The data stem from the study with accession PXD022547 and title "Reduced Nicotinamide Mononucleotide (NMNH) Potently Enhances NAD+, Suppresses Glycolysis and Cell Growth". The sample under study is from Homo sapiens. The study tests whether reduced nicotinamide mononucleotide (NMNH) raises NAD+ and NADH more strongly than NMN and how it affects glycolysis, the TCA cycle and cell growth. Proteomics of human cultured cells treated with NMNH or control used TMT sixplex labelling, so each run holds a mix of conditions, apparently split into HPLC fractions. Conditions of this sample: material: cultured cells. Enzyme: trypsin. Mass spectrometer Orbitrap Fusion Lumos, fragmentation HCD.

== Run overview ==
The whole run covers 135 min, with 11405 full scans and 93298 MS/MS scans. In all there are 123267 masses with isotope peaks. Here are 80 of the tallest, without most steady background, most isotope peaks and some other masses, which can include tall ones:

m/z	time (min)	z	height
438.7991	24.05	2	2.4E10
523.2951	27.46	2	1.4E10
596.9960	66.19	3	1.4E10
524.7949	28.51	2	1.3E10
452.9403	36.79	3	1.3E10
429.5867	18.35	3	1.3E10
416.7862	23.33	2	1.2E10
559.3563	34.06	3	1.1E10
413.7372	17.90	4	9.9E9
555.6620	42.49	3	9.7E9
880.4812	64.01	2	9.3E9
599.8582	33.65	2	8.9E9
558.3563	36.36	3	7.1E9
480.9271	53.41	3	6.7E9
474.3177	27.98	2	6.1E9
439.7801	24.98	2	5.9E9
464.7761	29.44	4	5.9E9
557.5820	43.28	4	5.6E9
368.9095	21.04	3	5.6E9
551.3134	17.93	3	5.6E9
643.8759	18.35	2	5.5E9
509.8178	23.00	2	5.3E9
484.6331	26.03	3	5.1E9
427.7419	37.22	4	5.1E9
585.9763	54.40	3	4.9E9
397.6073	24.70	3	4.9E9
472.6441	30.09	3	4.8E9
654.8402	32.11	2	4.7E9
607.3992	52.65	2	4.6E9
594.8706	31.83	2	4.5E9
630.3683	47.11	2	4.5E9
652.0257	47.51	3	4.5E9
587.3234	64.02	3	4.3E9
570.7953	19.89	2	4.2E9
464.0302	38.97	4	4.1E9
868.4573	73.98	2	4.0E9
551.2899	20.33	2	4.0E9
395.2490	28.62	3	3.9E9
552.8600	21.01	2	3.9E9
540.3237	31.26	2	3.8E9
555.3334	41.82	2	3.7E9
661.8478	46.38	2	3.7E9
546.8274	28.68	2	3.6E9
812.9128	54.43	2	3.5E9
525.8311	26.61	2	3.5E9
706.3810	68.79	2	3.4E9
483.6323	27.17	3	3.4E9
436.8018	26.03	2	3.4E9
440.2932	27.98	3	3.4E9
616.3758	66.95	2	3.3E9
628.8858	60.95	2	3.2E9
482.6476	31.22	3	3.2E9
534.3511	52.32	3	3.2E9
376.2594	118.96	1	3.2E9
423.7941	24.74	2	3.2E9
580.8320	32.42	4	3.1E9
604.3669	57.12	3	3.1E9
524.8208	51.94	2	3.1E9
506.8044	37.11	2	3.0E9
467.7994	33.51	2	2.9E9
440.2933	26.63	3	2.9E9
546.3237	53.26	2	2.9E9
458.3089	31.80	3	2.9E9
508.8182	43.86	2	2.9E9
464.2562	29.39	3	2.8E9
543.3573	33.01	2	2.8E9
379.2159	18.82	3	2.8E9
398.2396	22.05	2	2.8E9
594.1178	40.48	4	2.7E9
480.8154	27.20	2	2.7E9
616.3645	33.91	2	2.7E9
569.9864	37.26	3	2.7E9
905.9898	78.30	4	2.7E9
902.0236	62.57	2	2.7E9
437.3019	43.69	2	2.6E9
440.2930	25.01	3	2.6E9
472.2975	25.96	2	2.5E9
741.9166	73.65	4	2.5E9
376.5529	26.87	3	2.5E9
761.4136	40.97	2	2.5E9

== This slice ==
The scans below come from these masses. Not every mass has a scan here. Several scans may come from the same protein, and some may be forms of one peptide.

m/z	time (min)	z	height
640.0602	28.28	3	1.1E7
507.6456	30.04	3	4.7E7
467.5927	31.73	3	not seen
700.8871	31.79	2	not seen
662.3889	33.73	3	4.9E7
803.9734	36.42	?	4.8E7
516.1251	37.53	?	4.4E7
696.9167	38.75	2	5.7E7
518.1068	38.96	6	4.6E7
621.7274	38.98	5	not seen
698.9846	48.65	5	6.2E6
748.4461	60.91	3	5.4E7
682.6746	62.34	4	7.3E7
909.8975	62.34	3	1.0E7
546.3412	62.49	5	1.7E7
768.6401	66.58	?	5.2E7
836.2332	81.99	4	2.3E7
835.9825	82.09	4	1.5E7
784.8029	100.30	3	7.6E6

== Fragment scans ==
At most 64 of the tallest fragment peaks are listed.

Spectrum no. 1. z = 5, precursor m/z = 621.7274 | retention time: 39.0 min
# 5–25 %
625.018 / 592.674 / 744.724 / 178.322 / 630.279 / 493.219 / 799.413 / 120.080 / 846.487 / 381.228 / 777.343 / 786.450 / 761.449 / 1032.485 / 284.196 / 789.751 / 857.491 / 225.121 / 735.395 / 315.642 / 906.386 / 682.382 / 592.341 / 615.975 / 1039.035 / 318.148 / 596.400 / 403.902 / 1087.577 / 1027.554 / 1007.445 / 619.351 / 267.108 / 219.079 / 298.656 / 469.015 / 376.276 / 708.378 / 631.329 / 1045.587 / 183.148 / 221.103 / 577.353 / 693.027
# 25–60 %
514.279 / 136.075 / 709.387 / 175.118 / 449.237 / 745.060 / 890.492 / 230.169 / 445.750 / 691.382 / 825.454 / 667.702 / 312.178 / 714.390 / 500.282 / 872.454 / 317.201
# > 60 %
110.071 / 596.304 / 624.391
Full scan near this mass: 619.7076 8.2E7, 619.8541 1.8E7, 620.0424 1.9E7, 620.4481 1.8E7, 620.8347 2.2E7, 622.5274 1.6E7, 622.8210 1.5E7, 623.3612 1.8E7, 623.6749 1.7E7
Matches:
#1 [TMT6plex]-SPPLHEHPLYK[TMT6plex]DQAC[Carbamidomethyl]YIFHHR selected as M+1 | 99%
Identified fragments:
110.071 H immonium
120.080 F immonium
136.075 Y immonium
175.118 y1+
225.121 y3++
230.169 tag ion
267.108 int HE
298.656 y4++
312.178 y2+
317.201 b1+
381.228 b5++
445.750 b6++
449.237 y3+
514.279 b7++
596.304 y4+
596.400 a4+
619.351 b9++
624.391 b4+
625.018 b12+++
667.702 b13+++
691.382 b14+++
693.027 y14+++
709.387 y5+
744.724 b15+++
745.060 b15+++ isotope
761.449 b5+
846.487 int PLYK[TMT6plex]D
872.454 y6+
890.492 b6+
1027.554 b7+
1032.485 y7+
1039.035 y14++

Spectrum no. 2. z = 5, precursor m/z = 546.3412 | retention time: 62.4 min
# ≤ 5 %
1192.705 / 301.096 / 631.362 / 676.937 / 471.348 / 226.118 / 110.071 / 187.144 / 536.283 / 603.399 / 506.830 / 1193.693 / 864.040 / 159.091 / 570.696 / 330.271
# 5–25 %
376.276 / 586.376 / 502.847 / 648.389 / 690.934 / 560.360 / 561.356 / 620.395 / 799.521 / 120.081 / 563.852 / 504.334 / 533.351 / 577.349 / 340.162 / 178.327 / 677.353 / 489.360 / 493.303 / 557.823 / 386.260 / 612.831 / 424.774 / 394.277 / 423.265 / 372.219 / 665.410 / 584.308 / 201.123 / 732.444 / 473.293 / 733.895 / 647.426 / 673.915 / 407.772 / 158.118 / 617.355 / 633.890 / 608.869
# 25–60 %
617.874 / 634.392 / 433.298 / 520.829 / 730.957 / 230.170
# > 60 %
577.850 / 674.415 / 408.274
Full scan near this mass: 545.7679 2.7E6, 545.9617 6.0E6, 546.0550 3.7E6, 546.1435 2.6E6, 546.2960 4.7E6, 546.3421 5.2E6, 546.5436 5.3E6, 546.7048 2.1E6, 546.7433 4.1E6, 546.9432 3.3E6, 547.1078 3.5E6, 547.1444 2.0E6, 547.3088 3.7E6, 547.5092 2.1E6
Matches:
#1 [TMT6plex]-DLK[TMT6plex]PQNLLIDDK[TMT6plex]GTIK[TMT6plex] | 99%
Identified fragments:
226.118 int PQ
230.170 tag ion
340.162 int PQN
376.276 y1+
408.274 b3++
471.348 y2-H2O+
473.293 int DK[TMT6plex]
489.360 y2+
502.847 y5++
520.829 b5++
560.360 y6++
577.850 b6++
608.869 y7-H2O++
617.874 y7++
631.362 int DK[TMT6plex]GT
634.392 b7++
647.426 y4+
665.410 y8-H2O++
674.415 y8++
690.934 b8++
730.957 y9++

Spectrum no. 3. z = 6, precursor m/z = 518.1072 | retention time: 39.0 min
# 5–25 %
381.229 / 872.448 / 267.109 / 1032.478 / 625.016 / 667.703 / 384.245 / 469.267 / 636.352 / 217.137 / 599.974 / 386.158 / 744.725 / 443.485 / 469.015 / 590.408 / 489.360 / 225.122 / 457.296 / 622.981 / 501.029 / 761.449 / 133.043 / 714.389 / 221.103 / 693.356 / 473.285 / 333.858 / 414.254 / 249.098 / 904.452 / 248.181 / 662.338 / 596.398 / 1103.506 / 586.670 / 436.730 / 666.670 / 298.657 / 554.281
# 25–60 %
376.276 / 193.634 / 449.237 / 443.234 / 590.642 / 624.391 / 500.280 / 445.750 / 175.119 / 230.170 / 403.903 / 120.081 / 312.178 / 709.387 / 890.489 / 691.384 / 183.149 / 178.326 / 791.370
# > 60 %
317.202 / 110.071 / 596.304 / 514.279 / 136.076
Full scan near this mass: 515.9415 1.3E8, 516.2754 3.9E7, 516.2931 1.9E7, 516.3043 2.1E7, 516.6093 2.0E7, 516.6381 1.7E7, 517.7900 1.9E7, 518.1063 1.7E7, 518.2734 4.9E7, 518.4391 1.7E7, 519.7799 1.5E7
Matches:
#1 [TMT6plex]-SPPLHEHPLYK[TMT6plex]DQAC[Carbamidomethyl]YIFHHR | 99%
Identified fragments:
110.071 H immonium
120.081 F immonium
133.043 C(cam) immonium
136.076 Y immonium
175.119 y1+
225.122 y3++
230.170 tag ion
249.098 int HE-H2O
267.109 int HE
298.657 y4++
312.178 y2+
317.202 b1+
381.229 b5++
414.254 b2+
436.730 y6++
445.750 b6++
449.237 y3+
514.279 b7++
586.670 b11+++
596.304 y4+
596.398 a4+
622.981 y12+++
624.391 b4+
625.016 b12+++
636.352 int YK[TMT6plex]D
667.703 b13+++
691.384 b14+++
709.387 y5+
744.725 b15+++
761.449 b5+
872.448 y6+
890.489 b6+
1032.478 y7+

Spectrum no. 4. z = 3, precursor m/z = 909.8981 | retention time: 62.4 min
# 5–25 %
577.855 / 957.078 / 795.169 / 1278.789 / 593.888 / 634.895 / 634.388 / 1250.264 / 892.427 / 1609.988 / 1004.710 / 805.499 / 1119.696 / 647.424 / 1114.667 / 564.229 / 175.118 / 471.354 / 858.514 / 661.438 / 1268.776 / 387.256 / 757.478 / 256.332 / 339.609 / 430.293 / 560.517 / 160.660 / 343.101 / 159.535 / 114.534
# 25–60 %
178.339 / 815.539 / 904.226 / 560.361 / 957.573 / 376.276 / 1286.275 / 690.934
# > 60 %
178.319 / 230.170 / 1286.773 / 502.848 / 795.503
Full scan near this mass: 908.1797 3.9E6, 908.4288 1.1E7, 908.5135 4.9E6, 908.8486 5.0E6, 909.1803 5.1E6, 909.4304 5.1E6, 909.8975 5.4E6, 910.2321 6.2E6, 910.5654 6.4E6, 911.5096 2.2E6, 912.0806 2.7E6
The same neutral mass as scan 2, at another charge and at about the same time. Shared peaks include that scan's b6++, b7++, b8++, y1+, y4+, y5++ and y6++.
Matches:
#1 [TMT6plex]-DLK[TMT6plex]PQNLLIDDK[TMT6plex]GTIK[TMT6plex] | 99%
Identified fragments:
230.170 tag ion
376.276 y1+
502.848 y5++
560.361 y6++
577.855 b6++
634.388 b7++
634.895 b7++ isotope
647.424 y4+
690.934 b8++
757.478 y14+++
795.169 y15+++
815.539 b3+
904.226 p-NH3+++
957.078 y13++
957.573 y13++ isotope

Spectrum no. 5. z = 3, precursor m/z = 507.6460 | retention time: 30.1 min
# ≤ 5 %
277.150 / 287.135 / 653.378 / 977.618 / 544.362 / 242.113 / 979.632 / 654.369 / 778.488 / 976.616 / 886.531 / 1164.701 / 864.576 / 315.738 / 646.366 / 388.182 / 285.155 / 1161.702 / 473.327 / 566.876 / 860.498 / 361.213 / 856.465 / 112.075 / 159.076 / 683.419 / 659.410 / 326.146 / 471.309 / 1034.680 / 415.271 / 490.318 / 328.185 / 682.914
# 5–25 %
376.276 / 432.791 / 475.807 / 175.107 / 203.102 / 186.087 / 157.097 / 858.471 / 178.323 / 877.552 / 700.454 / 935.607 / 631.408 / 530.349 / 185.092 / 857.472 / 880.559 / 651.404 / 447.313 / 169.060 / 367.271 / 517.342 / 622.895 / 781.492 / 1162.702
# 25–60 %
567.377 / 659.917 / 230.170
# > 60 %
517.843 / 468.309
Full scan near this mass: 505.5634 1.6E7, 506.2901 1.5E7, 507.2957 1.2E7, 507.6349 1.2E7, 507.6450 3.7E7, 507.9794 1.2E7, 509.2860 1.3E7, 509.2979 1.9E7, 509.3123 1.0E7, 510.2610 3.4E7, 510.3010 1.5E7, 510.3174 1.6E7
Matches:
#1 TTGQVVAMK[TMT6plex]K[TMT6plex] | 99%
Identified fragments:
159.076 int TG
175.107 a2+
185.092 b2-H2O+
186.087 int GQ
203.102 b2+
230.170 tag ion
242.113 b3-H2O+
285.155 int GQV
287.135 int TGQ
367.271 y2++
376.276 y1+
388.182 b4+
432.791 y3++
468.309 y4++
517.843 y5++
567.377 y6++
622.895 y7-NH3++
631.408 y7++
651.404 y8-NH3++
659.410 int VAMK[TMT6plex]
659.917 y8++
864.576 y3+
935.607 y4+
1034.680 y5+

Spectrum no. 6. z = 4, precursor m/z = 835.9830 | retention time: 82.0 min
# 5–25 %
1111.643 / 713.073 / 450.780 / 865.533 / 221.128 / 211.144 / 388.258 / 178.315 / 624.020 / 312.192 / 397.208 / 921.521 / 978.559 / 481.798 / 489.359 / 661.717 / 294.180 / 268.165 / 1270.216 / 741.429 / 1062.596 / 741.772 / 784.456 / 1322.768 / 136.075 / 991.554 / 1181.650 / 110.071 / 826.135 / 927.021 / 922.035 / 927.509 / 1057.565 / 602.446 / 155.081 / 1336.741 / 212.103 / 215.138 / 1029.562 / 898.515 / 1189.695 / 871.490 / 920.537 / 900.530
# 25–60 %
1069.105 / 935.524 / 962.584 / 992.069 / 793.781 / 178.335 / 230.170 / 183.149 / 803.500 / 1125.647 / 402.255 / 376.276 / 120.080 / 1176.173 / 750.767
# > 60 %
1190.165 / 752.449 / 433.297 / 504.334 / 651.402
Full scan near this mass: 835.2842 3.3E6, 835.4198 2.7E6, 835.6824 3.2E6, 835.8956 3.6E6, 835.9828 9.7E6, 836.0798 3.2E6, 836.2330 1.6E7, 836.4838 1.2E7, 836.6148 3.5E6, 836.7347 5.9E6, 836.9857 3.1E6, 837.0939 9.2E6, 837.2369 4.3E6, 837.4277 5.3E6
Matches:
#1 [TMT6plex]-K[TMT6plex]SEPPPLDRVYEIPGLEPITFAGK[TMT6plex] | 99%
Identified fragments:
120.080 F immonium
136.075 Y immonium
155.081 int PG
183.149 int PL-CO
211.144 int PL
215.138 int IT
230.170 tag ion
268.165 int IPG
294.180 int PIT-H2O
312.192 int PIT
376.276 y1+
397.208 int EIPG
402.255 b3++
433.297 y2+
450.780 b4++
481.798 y7++
504.334 y3+
624.020 b12+++
651.402 y4+
661.717 b13+++
713.073 b15+++
750.767 b16+++
752.449 y5+
793.781 b17+++
803.500 b3+
826.135 b18+++
865.533 y6+
927.021 b12-NH3++
935.524 b12++
962.584 y7+
992.069 b13++
1069.105 b15++
1125.647 b16++
1181.650 b17-NH3++
1190.165 b17++
1322.768 b8+

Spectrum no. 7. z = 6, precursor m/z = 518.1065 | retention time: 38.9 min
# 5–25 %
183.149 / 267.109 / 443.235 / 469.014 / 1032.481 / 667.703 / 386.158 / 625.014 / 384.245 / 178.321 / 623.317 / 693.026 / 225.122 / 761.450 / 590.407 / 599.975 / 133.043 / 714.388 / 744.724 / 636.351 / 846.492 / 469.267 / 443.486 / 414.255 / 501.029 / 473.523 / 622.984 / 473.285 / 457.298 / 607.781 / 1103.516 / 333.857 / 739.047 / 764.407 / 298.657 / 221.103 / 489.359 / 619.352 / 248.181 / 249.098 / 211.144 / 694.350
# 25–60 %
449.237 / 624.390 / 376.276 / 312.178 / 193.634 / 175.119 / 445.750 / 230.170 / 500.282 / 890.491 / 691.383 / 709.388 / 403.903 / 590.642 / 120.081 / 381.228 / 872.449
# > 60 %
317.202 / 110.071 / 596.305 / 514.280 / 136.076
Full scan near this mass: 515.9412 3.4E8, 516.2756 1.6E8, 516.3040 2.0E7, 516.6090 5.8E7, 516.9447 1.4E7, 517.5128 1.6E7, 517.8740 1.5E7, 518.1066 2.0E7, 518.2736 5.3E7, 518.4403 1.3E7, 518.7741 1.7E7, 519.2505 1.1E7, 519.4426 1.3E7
Same precursor as scan 3 and at about the same time. The peaks in common include that scan's y3+, y3++, y4+, y4++, y5+, y6+, y7+ and y12+++.
Matches:
#1 [TMT6plex]-SPPLHEHPLYK[TMT6plex]DQAC[Carbamidomethyl]YIFHHR | 99%
Identified fragments:
110.071 H immonium
120.081 F immonium
133.043 C(cam) immonium
136.076 Y immonium
175.119 y1+
183.149 int PL-CO
211.144 int PL
225.122 y3++
230.170 tag ion
249.098 int HE-H2O
267.109 int HE
298.657 y4++
312.178 y2+
317.202 b1+
381.228 b5++
414.255 b2+
445.750 b6++
449.237 y3+
514.280 b7++
596.305 y4+
607.781 y9-NH3++
619.352 b9++
622.984 y12+++
623.317 y12+++ isotope
624.390 b4+
625.014 b12+++
636.351 int YK[TMT6plex]D
667.703 b13+++
691.383 b14+++
693.026 y14+++
709.388 y5+
744.724 b15+++
761.450 b5+
846.492 int PLYK[TMT6plex]D
872.449 y6+
890.491 b6+
1032.481 y7+
1103.516 y8+

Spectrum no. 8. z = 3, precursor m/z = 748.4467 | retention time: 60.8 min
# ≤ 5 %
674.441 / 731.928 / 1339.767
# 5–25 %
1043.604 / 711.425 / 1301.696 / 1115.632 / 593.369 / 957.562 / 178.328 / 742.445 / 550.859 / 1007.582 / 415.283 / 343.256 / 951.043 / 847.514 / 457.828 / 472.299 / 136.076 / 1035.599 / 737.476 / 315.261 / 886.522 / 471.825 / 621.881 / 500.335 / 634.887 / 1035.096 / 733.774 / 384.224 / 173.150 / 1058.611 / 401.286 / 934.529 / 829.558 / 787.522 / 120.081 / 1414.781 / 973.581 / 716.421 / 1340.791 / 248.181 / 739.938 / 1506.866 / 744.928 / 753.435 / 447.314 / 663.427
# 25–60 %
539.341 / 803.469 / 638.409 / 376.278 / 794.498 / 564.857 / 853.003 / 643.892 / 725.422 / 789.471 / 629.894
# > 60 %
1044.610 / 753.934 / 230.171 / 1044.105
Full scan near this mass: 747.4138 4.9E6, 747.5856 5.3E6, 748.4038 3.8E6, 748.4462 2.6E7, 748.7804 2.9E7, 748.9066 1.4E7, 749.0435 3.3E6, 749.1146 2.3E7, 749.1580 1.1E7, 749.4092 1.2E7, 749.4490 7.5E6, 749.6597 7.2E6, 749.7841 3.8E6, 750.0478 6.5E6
Matches:
#1 [TMT6plex]-IEK[TMT6plex]IGEGTYGVVYK[TMT6plex] | 99%
Identified fragments:
136.076 Y immonium
230.171 tag ion
315.261 a1+
343.256 b1+
376.278 y1+
415.283 b3++
471.825 b4++
472.299 b2+
500.335 b5++
539.341 y2+
564.857 b6++
593.369 b7++
634.887 b8-H2O++
638.409 y3+
643.892 b8++
716.421 b9-H2O++
725.422 b9++
737.476 y4+
742.445 p-H2O+++
744.928 b10-H2O++
753.934 b10++
794.498 y5+
803.469 b11++
829.558 b3+
853.003 b12++
886.522 y12++
934.529 b13++
951.043 y13++
957.562 y6+
1058.611 y7+
1115.632 y8+
1301.696 y10+
1414.781 y11+
1506.866 b10+

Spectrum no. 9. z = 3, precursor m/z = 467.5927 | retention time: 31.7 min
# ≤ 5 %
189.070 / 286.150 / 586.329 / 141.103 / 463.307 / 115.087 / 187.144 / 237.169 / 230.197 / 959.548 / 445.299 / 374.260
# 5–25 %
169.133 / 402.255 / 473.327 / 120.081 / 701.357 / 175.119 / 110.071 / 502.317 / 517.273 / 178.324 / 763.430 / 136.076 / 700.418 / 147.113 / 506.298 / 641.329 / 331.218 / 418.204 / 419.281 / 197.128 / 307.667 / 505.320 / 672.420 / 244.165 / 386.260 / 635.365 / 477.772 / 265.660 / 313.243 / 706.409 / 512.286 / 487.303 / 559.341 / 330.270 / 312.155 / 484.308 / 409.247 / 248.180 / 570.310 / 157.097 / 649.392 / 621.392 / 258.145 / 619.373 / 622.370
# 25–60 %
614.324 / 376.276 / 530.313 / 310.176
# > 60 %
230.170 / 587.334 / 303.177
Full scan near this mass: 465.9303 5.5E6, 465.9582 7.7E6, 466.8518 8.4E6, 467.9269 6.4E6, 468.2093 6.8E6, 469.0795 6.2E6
Matches:
#1 [TMT6plex]-TAQGLSPVDQR | 99%
Identified fragments:
169.133 int PV-CO
175.119 y1+
197.128 int PV
230.170 tag ion
258.145 int GLS
286.150 y2-NH3+
303.177 y2+
307.667 y5++
312.155 int PVD
331.218 b1+
374.260 a2+
402.255 b2+
418.204 y3+
502.317 a3+
517.273 y4+
530.313 b3+
559.341 a4+
570.310 b4-NH3+
587.334 b4+
614.324 y5+
672.420 a5+
700.418 b5+
701.357 y6+

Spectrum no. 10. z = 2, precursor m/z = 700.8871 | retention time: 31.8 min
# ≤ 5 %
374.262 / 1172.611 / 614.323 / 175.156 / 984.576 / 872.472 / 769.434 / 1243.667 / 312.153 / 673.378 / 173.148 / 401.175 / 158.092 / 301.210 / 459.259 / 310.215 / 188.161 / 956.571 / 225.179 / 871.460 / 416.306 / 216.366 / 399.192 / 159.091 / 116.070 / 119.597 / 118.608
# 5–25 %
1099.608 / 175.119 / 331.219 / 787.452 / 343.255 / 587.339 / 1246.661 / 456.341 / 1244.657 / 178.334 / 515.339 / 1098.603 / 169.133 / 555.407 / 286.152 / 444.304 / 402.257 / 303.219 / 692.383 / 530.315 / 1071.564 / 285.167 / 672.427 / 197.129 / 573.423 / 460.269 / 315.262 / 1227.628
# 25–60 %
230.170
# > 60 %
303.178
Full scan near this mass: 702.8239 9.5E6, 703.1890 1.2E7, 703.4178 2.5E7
The same neutral mass as scan 9, at another charge and at about the same time. Shared peaks include that scan's b1+, b2+, b3+, b4+, y1+, y2+ and y5+.
Matches:
#1 [TMT6plex]-TAQGLSPVDQR | 99%
Identified fragments:
158.092 y1-NH3+
169.133 int PV-CO
175.119 y1+
197.129 int PV
230.170 tag ion
285.167 y2-H2O+
286.152 y2-NH3+
303.178 y2+
303.219 a1+
312.153 int PVD
331.219 b1+
374.262 a2+
401.175 y3-NH3+
402.257 b2+
530.315 b3+
587.339 b4+
614.323 y5+
692.383 p-NH3++
769.434 b6-H2O+
787.452 b6+
871.460 y8+
1098.603 b9+

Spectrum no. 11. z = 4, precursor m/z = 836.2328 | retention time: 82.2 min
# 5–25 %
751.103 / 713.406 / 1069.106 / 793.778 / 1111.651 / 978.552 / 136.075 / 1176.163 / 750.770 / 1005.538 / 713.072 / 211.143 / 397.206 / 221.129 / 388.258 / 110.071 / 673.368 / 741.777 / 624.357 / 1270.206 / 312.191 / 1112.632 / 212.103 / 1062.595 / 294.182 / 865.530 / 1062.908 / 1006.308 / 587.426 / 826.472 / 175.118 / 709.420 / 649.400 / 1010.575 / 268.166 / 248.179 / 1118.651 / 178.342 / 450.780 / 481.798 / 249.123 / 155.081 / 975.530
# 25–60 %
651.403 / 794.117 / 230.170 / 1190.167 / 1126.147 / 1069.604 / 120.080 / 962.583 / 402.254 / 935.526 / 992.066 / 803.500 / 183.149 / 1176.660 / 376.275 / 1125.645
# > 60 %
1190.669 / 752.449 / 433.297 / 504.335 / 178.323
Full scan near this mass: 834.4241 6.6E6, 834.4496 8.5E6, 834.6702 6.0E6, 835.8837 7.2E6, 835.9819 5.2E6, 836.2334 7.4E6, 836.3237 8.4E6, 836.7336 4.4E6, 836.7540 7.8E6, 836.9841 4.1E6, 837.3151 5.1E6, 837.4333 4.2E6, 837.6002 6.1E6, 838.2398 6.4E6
Matches:
#1 [TMT6plex]-K[TMT6plex]SEPPPLDRVYEIPGLEPITFAGK[TMT6plex] selected as M+1 | 99%
Identified fragments:
120.080 F immonium
136.075 Y immonium
155.081 int PG
183.149 int PL-CO
211.143 int PL
221.129 int TF-CO
230.170 tag ion
249.123 int TF
268.166 int IPG
294.182 int PIT-H2O
312.191 int PIT
376.275 y1+
397.206 int EIPG
402.254 b3++
433.297 y2+
450.780 b4++
481.798 y7++
504.335 y3+
587.426 b1+
651.403 y4+
713.072 b15+++
713.406 b15+++ isotope
750.770 b16+++
751.103 b16+++ isotope
752.449 y5+
793.778 b17+++
794.117 b17+++ isotope
803.500 b3+
865.530 y6+
935.526 b12++
962.583 y7+
992.066 b13++
1069.106 b15++
1069.604 b15++ isotope
1125.645 b16++
1126.147 b16++ isotope
1190.167 b17++
1190.669 b17++ isotope

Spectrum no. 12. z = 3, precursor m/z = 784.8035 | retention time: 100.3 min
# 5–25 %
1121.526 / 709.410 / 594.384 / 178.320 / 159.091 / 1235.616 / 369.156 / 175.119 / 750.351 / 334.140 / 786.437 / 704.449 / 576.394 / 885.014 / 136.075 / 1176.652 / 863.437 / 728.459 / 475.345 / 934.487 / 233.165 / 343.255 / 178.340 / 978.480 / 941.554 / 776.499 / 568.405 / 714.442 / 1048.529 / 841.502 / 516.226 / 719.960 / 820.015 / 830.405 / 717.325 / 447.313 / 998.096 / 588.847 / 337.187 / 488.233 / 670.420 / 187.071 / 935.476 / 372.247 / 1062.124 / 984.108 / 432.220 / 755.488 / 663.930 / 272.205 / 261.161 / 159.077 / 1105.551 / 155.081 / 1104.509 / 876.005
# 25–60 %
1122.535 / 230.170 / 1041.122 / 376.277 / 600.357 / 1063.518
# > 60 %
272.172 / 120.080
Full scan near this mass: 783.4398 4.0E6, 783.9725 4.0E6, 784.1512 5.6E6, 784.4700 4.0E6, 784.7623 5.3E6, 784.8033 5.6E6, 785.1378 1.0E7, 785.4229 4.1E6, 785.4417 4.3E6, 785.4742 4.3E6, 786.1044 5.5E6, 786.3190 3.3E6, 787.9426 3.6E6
Matches:
#1 [TMT6plex]-LIEGLPEK[TMT6plex]VLSLVDDPR selected as M+1 | 40%
#2 anything else | 60%
Identified fragments:
175.119 y1+
230.170 tag ion
272.172 y2+
343.255 b1+
755.488 b5+

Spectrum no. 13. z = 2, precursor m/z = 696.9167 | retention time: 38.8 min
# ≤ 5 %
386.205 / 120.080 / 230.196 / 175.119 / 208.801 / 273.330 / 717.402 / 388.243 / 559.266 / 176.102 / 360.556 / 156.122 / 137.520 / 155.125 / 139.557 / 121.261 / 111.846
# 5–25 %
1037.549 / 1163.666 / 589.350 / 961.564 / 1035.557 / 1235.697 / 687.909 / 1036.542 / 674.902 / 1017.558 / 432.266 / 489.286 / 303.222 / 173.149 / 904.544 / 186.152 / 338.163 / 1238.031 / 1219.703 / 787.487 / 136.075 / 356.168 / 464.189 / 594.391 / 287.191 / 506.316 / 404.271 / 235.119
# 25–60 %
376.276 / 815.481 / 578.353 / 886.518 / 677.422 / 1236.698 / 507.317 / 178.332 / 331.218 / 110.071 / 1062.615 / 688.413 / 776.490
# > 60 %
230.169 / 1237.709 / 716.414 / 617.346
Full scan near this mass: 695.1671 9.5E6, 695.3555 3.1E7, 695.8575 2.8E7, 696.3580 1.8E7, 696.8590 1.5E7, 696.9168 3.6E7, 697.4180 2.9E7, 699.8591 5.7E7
Matches:
#1 [TMT6plex]-TTGQVVAMK[TMT6plex] | 99%
Identified fragments:
230.169 tag ion
303.222 a1+
331.218 b1+
376.276 y1+
386.205 int TGQV
404.271 a2+
432.266 b2+
489.286 b3+
507.317 y2+
578.353 y3+
589.350 a4+
617.346 b4+
677.422 y4+
687.909 p-H2O++
688.413 p-H2O++ isotope
716.414 b5+
776.490 y5+
787.487 a6+
815.481 b6+
886.518 b7+
904.544 y6+
961.564 y7+
1017.558 b8+
1062.615 y8+

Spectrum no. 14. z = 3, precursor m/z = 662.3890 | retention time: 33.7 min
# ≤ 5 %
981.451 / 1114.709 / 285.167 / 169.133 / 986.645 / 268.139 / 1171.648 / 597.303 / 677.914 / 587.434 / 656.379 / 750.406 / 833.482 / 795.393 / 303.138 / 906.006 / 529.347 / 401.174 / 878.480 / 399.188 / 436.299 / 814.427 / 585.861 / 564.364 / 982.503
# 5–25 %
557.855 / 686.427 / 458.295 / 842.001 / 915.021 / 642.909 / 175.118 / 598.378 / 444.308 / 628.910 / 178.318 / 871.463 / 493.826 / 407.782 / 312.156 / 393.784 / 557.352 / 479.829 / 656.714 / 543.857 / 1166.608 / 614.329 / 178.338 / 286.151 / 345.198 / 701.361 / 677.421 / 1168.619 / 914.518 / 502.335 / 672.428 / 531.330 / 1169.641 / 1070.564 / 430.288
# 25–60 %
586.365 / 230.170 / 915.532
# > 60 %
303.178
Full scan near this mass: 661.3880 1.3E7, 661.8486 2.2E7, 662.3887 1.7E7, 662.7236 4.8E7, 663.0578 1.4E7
Relative to scan 10, the neutral mass is about 584.39 Da heavier. Shared peaks include that scan's y1+, y2+, y5+ and y8+. Shifted by that mass: scan 10's b2+ to 986.645 (b5+ here), b3+ to 1114.709 (b6+ here).
Matches:
#1 [TMT6plex]-K[TMT6plex]GK[Acetyl]TAQGLSPVDQR | 85%
#2 anything else | 15%
Identified fragments:
175.118 y1+
230.170 tag ion
285.167 y2-H2O+
286.151 y2-NH3+
303.178 y2+
312.156 int PVD
399.188 int SPVD
401.174 y3-NH3+
407.782 b3++
493.826 b5++
557.855 b6++
586.365 b7++
587.434 b1+
597.303 y5-NH3+
614.329 y5+
642.909 b8++
656.714 p-NH3+++
677.421 b9-H2O++
677.914 b9-NH3++
686.427 b9++
701.361 y6+
833.482 b12-NH3++
842.001 b12++
871.463 y8+
982.503 y9-NH3+
986.645 b5+
1070.564 y10+
1114.709 b6+

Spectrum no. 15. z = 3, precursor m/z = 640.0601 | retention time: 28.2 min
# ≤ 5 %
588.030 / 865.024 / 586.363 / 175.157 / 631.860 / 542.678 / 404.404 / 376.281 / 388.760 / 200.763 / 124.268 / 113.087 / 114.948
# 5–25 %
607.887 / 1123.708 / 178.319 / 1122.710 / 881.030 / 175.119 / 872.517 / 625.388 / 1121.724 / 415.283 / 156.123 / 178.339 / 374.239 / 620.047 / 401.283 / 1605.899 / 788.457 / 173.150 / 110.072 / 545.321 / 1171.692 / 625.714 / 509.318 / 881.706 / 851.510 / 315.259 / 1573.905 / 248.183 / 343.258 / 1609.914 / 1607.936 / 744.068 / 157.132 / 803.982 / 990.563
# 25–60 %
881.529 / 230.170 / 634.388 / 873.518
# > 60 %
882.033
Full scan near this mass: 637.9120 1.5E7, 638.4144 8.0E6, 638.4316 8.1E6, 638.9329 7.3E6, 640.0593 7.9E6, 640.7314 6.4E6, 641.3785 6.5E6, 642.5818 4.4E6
Matches:
#1 [TMT6plex]-IK[TMT6plex]EVNETNK[TMT6plex]R | 95%
Identified fragments:
175.119 y1+
230.170 tag ion
315.259 a1+
343.258 b1+
374.239 y4++
415.283 b3++
545.321 y7++
586.363 b6++
634.388 p-NH3+++
788.457 y9++
872.517 b9++
990.563 y6+
1171.692 b6+

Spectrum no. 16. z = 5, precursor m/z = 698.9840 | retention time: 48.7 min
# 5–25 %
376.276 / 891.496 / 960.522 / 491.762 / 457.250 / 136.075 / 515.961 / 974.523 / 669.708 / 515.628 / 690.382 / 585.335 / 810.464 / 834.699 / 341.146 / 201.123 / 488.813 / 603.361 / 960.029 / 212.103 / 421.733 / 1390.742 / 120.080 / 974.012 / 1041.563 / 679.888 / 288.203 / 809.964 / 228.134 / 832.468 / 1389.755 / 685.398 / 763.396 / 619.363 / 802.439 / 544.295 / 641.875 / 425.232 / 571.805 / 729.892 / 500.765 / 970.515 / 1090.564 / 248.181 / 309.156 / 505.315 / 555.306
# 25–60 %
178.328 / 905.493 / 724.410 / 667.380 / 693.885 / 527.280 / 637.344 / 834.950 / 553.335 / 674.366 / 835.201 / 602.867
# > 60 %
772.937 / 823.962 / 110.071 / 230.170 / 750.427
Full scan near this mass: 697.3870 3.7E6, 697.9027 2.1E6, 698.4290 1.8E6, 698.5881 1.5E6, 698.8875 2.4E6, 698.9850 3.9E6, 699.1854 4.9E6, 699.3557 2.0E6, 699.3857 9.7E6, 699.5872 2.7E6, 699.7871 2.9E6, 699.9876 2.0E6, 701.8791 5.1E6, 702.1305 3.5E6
Matches:
#1 [TMT6plex]-EGQEENK[TMT6plex]ILFYHPNEVEK[TMT6plex]NEK[TMT6plex] | 99%
Identified fragments:
110.071 H immonium
120.080 F immonium
136.075 Y immonium
212.103 int PN
230.170 tag ion
341.146 int PNE
376.276 y1+
488.813 y4++
505.315 y2+
515.628 y9+++
515.961 y9+++ isotope
544.295 b3+
553.335 y5++
602.867 y6++
619.363 y3+
637.344 b7++
693.885 b8++
724.410 y8++
750.427 b9++
772.937 y9++
823.962 b10++
832.468 y10-H2O++
905.493 b11++

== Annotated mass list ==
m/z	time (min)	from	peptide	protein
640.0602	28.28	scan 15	[TMT6plex]-IK[TMT6plex]EVNETNK[TMT6plex]R	TRIM33
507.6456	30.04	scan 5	TTGQVVAMK[TMT6plex]K[TMT6plex]	CDK1
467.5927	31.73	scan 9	[TMT6plex]-TAQGLSPVDQR	TRIM33
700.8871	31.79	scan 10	[TMT6plex]-TAQGLSPVDQR	TRIM33
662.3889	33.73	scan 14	[TMT6plex]-K[TMT6plex]GK[Acetyl]TAQGLSPVDQR	TRIM33
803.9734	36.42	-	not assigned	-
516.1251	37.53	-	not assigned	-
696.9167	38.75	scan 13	[TMT6plex]-TTGQVVAMK[TMT6plex]	CDK1
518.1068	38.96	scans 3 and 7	[TMT6plex]-SPPLHEHPLYK[TMT6plex]DQAC[Carbamidomethyl]YIFHHR	MRPL37
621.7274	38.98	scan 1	[TMT6plex]-SPPLHEHPLYK[TMT6plex]DQAC[Carbamidomethyl]YIFHHR selected as M+1	MRPL37
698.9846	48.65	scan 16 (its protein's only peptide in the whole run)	[TMT6plex]-EGQEENK[TMT6plex]ILFYHPNEVEK[TMT6plex]NEK[TMT6plex]	CCZ1 (rests on one peptide)
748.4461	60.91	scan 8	[TMT6plex]-IEK[TMT6plex]IGEGTYGVVYK[TMT6plex]	CDK1
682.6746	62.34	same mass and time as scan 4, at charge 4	[TMT6plex]-DLK[TMT6plex]PQNLLIDDK[TMT6plex]GTIK[TMT6plex]	CDK1
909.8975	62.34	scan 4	[TMT6plex]-DLK[TMT6plex]PQNLLIDDK[TMT6plex]GTIK[TMT6plex]	CDK1
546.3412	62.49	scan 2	[TMT6plex]-DLK[TMT6plex]PQNLLIDDK[TMT6plex]GTIK[TMT6plex]	CDK1
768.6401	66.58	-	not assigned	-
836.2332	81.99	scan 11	[TMT6plex]-K[TMT6plex]SEPPPLDRVYEIPGLEPITFAGK[TMT6plex] selected as M+1	MRPL37
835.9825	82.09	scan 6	[TMT6plex]-K[TMT6plex]SEPPPLDRVYEIPGLEPITFAGK[TMT6plex]	MRPL37
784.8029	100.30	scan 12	[TMT6plex]-LIEGLPEK[TMT6plex]VLSLVDDPR selected as M+1 (only a guess)	MRPL37, if the peptide is right

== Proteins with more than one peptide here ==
- Scans 1, 3, 6, 7 and 11: 2 peptides of Large ribosomal subunit protein mL37 (MRPL37, Q9BZE1). These scans cover residues 40-63 and 90-110 of its 423 residues. Scan 12 may belong here too.
- Scans 2, 4, 5, 8 and 13: 4 peptides of Cyclin-dependent kinase 1 (CDK1, P06493). These scans cover residues 7-20, 25-34 and 128-143 of its 297 residues.
- Scans 9, 10, 14 and 15: 3 peptides of E3 ubiquitin-protein ligase TRIM33 (TRIM33, Q9UPN9). These scans cover residues 348-357 and 951-964 of its 1127 residues.